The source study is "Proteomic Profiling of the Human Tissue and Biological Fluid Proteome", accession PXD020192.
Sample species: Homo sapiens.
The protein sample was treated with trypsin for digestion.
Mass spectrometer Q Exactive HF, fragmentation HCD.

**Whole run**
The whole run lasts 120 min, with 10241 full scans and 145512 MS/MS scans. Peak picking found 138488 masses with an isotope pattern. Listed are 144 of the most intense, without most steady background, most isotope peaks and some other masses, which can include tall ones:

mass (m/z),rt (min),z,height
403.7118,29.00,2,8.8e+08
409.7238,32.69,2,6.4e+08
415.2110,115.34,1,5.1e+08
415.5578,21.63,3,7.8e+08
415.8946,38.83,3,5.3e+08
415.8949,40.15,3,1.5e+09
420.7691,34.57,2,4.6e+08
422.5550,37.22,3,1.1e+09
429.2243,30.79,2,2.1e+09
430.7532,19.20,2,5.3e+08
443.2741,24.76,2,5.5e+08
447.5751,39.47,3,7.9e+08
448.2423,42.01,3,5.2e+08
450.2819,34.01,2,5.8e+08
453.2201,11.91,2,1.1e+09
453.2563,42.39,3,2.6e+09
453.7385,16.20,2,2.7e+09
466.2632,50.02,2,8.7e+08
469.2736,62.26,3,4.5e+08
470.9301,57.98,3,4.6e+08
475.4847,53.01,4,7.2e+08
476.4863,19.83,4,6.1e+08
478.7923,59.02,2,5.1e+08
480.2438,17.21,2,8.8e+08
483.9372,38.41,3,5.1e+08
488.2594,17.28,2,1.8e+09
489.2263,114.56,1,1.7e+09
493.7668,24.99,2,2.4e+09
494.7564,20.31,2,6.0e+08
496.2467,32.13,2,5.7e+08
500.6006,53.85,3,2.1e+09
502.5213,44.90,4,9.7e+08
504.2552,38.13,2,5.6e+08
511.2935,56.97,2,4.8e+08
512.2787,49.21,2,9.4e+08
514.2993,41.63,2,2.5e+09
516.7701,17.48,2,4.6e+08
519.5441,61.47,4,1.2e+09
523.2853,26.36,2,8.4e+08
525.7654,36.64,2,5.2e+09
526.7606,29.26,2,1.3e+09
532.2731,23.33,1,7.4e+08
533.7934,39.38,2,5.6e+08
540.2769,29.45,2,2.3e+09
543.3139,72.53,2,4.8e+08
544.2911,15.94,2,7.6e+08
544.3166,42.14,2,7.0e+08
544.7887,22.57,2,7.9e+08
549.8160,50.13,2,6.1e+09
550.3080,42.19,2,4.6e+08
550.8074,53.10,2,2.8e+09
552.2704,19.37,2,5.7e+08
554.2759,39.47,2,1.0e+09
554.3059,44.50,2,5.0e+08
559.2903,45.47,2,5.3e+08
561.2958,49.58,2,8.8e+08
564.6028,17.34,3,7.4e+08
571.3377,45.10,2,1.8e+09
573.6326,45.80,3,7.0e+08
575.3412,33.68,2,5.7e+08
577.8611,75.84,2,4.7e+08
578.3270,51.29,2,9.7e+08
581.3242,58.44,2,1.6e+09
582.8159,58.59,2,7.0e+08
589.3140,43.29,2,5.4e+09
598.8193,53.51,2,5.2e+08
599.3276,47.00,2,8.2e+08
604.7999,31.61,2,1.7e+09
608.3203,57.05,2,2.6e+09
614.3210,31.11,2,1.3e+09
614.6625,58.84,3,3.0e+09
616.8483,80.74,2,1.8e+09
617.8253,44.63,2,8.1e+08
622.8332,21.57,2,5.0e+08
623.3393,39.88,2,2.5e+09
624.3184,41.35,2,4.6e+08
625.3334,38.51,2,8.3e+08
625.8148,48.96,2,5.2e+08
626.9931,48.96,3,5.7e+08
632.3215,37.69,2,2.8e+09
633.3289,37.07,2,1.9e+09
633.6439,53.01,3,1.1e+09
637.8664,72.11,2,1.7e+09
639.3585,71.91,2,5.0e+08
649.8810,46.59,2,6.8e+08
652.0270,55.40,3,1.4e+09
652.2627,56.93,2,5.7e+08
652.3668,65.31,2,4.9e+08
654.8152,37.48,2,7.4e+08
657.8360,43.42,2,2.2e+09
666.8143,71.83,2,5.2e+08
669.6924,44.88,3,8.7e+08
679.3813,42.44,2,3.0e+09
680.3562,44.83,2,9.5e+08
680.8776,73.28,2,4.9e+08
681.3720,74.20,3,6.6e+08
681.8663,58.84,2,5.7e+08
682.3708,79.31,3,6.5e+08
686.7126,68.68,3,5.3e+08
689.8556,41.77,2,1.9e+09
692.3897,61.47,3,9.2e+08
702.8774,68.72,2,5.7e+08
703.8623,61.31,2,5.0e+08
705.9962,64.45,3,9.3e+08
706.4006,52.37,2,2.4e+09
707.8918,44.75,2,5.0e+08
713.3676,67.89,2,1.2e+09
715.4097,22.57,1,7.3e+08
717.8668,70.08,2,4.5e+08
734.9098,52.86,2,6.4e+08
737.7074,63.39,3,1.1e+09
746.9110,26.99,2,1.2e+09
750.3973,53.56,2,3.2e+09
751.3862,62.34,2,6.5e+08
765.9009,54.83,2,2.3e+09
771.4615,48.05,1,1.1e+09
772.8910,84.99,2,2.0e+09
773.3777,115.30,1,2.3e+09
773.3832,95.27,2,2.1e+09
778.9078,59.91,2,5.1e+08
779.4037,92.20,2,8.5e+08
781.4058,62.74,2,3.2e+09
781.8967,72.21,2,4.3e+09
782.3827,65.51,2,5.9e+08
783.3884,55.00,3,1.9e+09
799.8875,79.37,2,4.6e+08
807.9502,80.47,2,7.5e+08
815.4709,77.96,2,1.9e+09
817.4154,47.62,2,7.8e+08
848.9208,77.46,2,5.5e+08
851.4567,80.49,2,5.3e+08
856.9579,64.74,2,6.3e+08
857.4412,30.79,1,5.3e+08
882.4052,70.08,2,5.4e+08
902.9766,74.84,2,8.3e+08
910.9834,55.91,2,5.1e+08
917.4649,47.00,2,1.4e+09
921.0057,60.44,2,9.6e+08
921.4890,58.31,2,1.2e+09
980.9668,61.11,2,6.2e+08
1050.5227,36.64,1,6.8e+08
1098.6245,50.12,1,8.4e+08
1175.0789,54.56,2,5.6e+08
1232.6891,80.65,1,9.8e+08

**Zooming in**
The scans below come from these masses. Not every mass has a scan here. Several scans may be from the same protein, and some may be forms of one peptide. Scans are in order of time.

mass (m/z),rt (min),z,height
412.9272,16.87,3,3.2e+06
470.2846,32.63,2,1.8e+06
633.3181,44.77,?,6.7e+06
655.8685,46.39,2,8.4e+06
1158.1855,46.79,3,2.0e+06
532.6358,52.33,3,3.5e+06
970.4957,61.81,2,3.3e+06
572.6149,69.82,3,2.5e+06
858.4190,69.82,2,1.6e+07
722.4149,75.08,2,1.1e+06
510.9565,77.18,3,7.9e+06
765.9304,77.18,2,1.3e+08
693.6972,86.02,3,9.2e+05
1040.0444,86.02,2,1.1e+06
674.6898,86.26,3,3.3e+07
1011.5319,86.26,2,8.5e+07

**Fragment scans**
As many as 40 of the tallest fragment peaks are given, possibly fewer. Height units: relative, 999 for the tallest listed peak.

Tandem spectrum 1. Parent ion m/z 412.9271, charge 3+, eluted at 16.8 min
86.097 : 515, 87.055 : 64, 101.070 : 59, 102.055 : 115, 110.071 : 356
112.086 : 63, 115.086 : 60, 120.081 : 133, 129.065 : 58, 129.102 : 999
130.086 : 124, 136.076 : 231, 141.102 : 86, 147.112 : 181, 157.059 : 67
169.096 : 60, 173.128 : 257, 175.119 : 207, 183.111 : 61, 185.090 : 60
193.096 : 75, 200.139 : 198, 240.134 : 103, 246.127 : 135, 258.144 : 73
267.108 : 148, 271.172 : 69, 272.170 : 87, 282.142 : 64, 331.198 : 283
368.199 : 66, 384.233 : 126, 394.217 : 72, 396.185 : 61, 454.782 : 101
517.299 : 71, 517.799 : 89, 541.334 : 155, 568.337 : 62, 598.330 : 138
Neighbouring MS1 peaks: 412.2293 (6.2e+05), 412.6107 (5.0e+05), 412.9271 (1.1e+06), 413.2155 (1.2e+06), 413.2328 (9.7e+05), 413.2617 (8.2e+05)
Best hit: SLKPAAKPLPSK, 0.90
Fragment assignments:
86.097	Imm-L/I
129.102	y(1)-H2O
130.086	y(1)-NH3
147.112	y(1)
173.128	a(2)
183.111	b(2)-H2O
240.134	internal PAA
271.172	y(5)^2
331.198	y(3)
454.782	y(9)^2
541.334	y(5)

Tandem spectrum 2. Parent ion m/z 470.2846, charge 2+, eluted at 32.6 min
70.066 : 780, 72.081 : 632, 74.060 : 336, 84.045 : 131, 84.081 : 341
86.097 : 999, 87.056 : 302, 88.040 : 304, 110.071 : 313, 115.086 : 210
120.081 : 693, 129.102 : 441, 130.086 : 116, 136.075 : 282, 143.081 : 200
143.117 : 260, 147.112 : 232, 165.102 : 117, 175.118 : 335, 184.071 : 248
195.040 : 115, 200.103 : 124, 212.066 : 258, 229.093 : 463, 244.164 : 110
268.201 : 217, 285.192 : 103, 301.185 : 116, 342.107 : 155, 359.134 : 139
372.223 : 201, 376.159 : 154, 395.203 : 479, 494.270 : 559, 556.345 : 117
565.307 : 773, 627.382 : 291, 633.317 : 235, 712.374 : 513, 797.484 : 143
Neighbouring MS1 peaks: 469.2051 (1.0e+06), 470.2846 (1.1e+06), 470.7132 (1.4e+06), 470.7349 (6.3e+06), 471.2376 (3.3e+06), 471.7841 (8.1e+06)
Best hit: AAGIAAIGPAK, 0.90
Fragment assignments:
70.066	Imm-P
84.081	Imm-K-NH3
86.097	Imm-L/I
115.086	a(2)
129.102	y(1)-H2O
130.086	y(1)-NH3
143.081	b(2)
147.112	y(1)
200.103	b(3)
372.223	y(4)
556.345	y(6)
627.382	y(7)
797.484	y(9)

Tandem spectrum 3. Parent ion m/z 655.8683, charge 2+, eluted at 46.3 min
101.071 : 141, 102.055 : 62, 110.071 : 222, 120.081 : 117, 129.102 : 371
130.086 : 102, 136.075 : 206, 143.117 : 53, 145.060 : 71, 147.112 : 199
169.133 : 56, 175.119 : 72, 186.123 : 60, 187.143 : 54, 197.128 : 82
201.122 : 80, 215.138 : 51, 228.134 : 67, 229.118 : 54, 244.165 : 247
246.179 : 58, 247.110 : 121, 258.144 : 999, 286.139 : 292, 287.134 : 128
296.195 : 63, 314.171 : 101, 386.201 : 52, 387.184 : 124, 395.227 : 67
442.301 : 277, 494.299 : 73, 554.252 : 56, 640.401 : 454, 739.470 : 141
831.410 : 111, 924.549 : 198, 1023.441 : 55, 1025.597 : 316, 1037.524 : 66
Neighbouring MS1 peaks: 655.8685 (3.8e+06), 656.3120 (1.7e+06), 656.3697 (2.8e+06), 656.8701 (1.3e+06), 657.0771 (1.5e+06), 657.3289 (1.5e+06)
Best hit: (+57.02)-DLTGQVPTPVVK, 0.65; or D(+57.02)LTGQVPTPVVK, 0.05
Fragment assignments (best match):
101.071	Imm-Q
129.102	y(1)-H2O
130.086	y(1)-NH3
145.060	a(1)
147.112	y(1)
169.133	internal VP-CO
187.143	internal LT-CO
197.128	internal VP
215.138	internal LT
228.134	internal QV
246.179	y(2)
258.144	a(2)
286.139	b(2)
287.134	internal TGQ
296.195	internal PVV
386.201	internal TGQV
387.184	b(3)
395.227	internal VPTP
442.301	y(4)
494.299	internal PTPVV
554.252	b(5)-H2O
640.401	y(6)
739.470	y(7)
924.549	y(9)
1025.597	y(10)

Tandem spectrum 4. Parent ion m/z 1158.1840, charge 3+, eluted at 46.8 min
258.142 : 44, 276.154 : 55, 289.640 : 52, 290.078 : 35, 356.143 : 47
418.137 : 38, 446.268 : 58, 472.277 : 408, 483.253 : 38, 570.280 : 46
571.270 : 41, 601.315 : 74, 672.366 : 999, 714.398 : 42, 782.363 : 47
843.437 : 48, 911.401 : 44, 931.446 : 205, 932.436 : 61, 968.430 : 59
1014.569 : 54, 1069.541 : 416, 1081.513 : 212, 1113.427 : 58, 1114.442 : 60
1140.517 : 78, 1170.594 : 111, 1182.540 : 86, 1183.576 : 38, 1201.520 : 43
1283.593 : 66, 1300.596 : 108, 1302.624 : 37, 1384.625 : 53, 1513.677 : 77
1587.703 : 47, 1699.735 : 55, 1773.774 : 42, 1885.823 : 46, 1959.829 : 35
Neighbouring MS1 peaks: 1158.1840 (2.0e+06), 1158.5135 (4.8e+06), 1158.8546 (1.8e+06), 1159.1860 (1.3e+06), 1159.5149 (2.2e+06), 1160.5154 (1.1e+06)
Best hit: KGPAESPDEGITTTEGEGEC(+57.02)EQTPEELEPVEK, 0.99
Fragment assignments:
258.142	y(2)-H2O
276.154	y(2)
290.078	internal EC(+57.02)
356.143	internal PEE
418.137	internal C(+57.02)EQ
472.277	y(4)
483.253	b(5)
570.280	b(6)
601.315	y(5)
714.398	y(6)
782.363	b(8)
843.437	y(7)
911.401	b(9)
968.430	b(10)
1069.541	y(9)
1081.513	b(11)
1170.594	y(10)
1182.540	b(12)
1283.593	b(13)
1384.625	b(14)
1513.677	b(15)
1587.703	y(13)
1699.735	b(17)
1773.774	y(15)
1885.823	b(19)
1959.829	y(17)

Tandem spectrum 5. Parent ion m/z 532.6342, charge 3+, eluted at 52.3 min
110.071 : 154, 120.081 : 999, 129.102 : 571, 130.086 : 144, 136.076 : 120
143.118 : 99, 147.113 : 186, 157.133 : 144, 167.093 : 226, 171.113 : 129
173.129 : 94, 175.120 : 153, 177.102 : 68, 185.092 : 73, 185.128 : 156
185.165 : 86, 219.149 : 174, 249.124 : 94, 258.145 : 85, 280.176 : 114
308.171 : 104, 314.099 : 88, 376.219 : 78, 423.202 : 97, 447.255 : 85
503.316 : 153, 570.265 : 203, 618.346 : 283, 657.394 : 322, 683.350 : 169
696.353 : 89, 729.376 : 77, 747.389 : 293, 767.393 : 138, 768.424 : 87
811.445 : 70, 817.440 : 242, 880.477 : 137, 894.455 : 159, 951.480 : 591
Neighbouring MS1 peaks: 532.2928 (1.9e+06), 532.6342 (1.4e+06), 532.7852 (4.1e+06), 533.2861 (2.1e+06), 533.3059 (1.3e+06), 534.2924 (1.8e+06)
Best hit: (+57.02)-HLDFLKQPLATQK, 0.50; or H(+57.02)LDFLKQPLATQK, 0.20
Fragment assignments (best match):
110.071	Imm-H
120.081	Imm-F
129.102	y(1)-H2O
130.086	y(1)-NH3
147.113	y(1)
157.133	internal LA-CO
167.093	a(1)
185.128	internal LA
258.145	y(2)-NH3
280.176	a(2)
308.171	b(2)
376.219	y(3)
423.202	b(3)
447.255	y(4)
570.265	b(4)
657.394	y(6)
683.350	b(5)
768.424	y(7)-NH3
811.445	b(6)

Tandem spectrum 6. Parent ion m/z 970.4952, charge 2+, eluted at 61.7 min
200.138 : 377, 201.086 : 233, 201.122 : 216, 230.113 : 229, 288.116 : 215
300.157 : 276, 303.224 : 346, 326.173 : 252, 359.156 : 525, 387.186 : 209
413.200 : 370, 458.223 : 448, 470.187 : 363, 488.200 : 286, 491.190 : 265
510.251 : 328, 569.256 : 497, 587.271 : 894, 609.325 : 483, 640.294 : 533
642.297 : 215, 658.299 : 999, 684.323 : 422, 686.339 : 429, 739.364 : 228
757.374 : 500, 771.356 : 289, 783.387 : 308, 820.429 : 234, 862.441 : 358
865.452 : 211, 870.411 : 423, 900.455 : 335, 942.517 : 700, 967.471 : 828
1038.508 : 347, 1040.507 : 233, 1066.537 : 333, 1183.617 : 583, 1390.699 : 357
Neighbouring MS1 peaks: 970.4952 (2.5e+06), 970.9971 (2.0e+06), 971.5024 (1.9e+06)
Best hit: VSAEAEVAPVSPEVTQEVV, 0.90
Fragment assignments:
288.116	internal SAE
300.157	internal AEV
326.173	internal PEV
359.156	internal TQE
387.186	b(4)
413.200	internal VSPE
458.223	b(5)
510.251	internal PVSPE
569.256	b(6)-H2O
587.271	b(6)
609.325	internal PVSPEV
684.323	internal PEVTQE
686.339	b(7)
739.364	b(8)-H2O
757.374	b(8)
900.455	y(8)
1040.507	b(11)
1183.617	y(11)

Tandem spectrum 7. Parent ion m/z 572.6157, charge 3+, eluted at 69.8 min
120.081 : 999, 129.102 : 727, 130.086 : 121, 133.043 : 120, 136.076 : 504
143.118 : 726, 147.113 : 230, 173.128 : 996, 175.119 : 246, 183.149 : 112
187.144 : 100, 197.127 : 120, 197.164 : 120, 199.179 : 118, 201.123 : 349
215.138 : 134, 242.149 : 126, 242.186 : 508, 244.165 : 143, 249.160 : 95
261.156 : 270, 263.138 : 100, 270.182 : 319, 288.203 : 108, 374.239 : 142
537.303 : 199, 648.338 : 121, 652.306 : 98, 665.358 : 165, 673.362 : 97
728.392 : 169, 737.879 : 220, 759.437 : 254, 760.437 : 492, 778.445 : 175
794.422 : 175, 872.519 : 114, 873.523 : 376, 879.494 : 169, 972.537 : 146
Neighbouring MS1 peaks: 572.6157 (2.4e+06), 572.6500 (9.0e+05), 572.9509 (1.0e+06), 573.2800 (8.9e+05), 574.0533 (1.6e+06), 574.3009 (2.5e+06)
Best hit: SIEEAC(+57.02)FTLQYLNK, 0.99
Fragment assignments:
120.081	Imm-F
129.102	y(1)-H2O
130.086	y(1)-NH3
133.043	Imm-C(cam)
136.076	Imm-Y
147.113	y(1)
173.128	a(2)
187.144	internal TL-CO
197.127	internal TL-H2O
201.123	b(2)
215.138	internal TL
242.149	internal LQ
261.156	y(2)
374.239	y(3)
537.303	y(4)
648.338	y(5)-NH3
665.358	y(5)
778.445	y(6)
879.494	y(7)

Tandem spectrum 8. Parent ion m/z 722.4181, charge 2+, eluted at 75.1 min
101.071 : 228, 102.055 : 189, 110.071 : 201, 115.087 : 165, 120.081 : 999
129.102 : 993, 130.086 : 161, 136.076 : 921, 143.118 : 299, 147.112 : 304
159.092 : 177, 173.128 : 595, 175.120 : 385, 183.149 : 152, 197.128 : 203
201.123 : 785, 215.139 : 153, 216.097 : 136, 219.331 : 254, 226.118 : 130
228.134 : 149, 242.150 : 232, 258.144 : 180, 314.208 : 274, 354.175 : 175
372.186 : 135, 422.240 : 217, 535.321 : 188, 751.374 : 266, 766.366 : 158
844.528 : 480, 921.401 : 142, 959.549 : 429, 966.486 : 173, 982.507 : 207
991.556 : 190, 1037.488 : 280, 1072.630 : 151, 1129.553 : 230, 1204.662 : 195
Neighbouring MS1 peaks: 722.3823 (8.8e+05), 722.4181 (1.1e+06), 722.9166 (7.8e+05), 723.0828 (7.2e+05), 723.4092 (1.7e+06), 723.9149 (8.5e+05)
Best hit: VGNTIDPVILFQK, 0.99
Fragment assignments:
101.071	Imm-Q
120.081	Imm-F
129.102	a(2)
130.086	y(1)-NH3
147.112	y(1)
258.144	y(2)-NH3
354.175	b(4)-H2O
372.186	b(4)
422.240	y(3)
535.321	y(4)
844.528	y(7)
959.549	y(8)
1072.630	y(9)

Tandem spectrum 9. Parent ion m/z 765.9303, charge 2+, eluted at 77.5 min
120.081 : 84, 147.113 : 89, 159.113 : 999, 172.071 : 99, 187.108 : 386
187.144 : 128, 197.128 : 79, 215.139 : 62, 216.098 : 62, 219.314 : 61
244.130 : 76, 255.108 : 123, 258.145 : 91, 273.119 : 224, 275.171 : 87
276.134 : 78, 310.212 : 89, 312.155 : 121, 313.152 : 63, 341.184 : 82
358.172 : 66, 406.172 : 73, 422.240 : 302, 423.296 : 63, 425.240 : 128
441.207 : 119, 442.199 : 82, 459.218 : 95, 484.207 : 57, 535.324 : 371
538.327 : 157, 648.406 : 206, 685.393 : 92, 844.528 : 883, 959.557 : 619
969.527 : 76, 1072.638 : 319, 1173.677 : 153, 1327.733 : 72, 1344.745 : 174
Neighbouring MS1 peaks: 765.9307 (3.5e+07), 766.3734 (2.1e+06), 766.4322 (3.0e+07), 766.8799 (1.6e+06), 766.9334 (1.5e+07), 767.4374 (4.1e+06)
Relative to scan 8, this peptide measures about 87.02 Da heavier. The peaks in common include that scan's y(1), y(3), y(4), y(7), y(8) and y(9). Shifted by that mass: scan 8's b(4) to 459.218 (b(5) here).
Best hit: SVGNTIDPVILFQK, 0.99
Fragment assignments:
120.081	Imm-F
147.113	y(1)
159.113	a(2)
172.071	internal GN
187.108	b(2)
187.144	internal TI-CO
197.128	internal PV
215.139	internal TI
216.098	internal NT
244.130	b(3)
255.108	internal GNT-H2O
258.145	y(2)-NH3
273.119	internal GNT
275.171	y(2)
276.134	internal FQ
310.212	internal PVI
312.155	internal DPV
358.172	b(4)
422.240	y(3)
423.296	internal PVIL
425.240	internal IDPV
441.207	b(5)-H2O
459.218	b(5)
535.324	y(4)
648.406	y(5)
844.528	y(7)
959.557	y(8)
1072.638	y(9)
1173.677	y(10)
1327.733	y(12)-NH3
1344.745	y(12)

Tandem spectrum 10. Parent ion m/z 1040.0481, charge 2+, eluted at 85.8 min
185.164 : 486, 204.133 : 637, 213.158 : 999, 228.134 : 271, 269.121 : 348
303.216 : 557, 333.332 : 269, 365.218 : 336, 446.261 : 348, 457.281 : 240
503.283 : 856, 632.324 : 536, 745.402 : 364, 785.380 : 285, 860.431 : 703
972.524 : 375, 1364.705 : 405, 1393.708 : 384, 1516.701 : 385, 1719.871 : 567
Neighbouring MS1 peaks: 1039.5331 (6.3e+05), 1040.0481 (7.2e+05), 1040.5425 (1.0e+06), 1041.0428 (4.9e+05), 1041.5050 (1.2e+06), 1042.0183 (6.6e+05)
Best hit: VLFPGNSTQYNILEGLEK(+57.02), 0.50; or VLFPGNSTQYNILEGLE(+57.02)K, 0.20
Fragment assignments (best match):
185.164	a(2)
204.133	y(1)
213.158	b(2)
228.134	internal NI
446.261	y(3)
457.281	b(4)
503.283	y(4)
632.324	y(5)
745.402	y(6)
860.431	y(15)^2
972.524	y(8)
1364.705	y(11)
1719.871	y(15)

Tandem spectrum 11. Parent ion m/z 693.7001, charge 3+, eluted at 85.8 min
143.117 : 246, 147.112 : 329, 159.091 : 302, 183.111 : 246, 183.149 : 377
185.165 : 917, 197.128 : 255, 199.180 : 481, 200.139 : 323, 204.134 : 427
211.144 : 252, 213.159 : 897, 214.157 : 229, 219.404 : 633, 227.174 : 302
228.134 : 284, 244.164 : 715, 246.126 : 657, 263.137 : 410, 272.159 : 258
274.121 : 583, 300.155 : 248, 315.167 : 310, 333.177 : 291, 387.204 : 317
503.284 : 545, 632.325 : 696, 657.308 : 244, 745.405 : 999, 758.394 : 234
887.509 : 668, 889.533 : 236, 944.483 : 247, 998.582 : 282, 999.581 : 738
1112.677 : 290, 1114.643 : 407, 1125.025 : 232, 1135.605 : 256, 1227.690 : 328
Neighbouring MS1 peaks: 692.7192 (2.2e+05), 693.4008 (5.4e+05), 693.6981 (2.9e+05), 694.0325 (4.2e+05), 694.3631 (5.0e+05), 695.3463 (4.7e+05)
Best hit: VLFPGNSTQYNILEGLE(+57.02)K, 0.25; or VLFPGNSTQYNILEGLEK(+57.02), 0.15
Fragment assignments (best match):
147.112	y(1)
185.165	a(2)
213.159	b(2)
300.155	internal LEG
315.167	y(2)-H2O
333.177	y(2)
503.284	y(4)
632.325	y(5)
745.405	y(6)
944.483	b(9)
1135.605	y(9)

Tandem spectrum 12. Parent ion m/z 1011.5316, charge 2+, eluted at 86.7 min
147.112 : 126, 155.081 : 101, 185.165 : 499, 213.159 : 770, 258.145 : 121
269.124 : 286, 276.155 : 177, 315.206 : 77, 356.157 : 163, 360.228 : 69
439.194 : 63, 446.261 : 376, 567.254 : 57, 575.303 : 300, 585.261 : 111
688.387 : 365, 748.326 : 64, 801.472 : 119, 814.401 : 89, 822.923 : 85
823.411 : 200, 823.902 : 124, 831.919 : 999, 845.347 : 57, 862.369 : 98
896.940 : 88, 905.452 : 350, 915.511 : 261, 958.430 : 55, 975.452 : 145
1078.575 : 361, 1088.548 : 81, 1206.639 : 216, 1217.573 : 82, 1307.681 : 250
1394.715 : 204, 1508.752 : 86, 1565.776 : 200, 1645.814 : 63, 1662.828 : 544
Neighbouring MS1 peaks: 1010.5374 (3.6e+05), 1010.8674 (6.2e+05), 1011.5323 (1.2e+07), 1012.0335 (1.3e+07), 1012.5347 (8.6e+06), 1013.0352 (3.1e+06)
Best hit: VLFPGNSTQYNILEGLEK, 0.99
Fragment assignments:
147.112	y(1)
155.081	internal PG
185.165	a(2)
213.159	b(2)
258.145	y(2)-H2O
269.124	internal PGN
276.155	y(2)
356.157	internal PGNS
360.228	b(3)
446.261	y(4)
575.303	y(5)
585.261	internal PGNSTQ
688.387	y(6)
801.472	y(7)
823.411	y(15)-NH3^2
831.919	y(15)^2
896.940	y(16)-NH3^2
905.452	y(16)^2
915.511	y(8)
1078.575	y(9)
1206.639	y(10)
1307.681	y(11)
1394.715	y(12)
1508.752	y(13)
1565.776	y(14)
1645.814	y(15)-NH3
1662.828	y(15)

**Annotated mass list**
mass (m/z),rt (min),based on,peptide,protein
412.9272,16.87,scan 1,SLKPAAKPLPSK,MAP1B
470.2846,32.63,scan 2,AAGIAAIGPAK,MAP1B
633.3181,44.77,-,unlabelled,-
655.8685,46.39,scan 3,(+57.02)-DLTGQVPTPVVK (uncertain),"MAP1B, if the peptide is right"
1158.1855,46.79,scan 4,KGPAESPDEGITTTEGEGEC(+57.02)EQTPEELEPVEK,MAP1B
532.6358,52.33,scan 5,(+57.02)-HLDFLKQPLATQK (uncertain),"MAP1B, if the peptide is right"
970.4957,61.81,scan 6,VSAEAEVAPVSPEVTQEVV,MAP1B
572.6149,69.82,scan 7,SIEEAC(+57.02)FTLQYLNK,MAP1B
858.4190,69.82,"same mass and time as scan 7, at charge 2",SIEEAC(+57.02)FTLQYLNK,MAP1B
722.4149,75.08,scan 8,VGNTIDPVILFQK,MAP1B
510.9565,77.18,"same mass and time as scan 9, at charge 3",SVGNTIDPVILFQK,MAP1B
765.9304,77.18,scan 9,SVGNTIDPVILFQK,MAP1B
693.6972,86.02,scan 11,VLFPGNSTQYNILEGLE(+57.02)K (only a guess),"MAP1B, if the peptide is right"
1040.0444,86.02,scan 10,VLFPGNSTQYNILEGLEK(+57.02) (uncertain),"MAP1B, if the peptide is right"
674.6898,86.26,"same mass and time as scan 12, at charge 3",VLFPGNSTQYNILEGLEK,MAP1B
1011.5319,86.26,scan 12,VLFPGNSTQYNILEGLEK,MAP1B

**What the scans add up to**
- Scans 1, 2, 4, 6, 7, 8, 9 and 12: 8 peptides of Microtubule-associated protein 1B (MAP1B, P46821). These scans cover residues 377-390, 401-414, 487-504, 544-555, 811-821, 886-917 and 1288-1306 of its 2468 residues. Scans 3, 5, 10 and 11 may belong here too.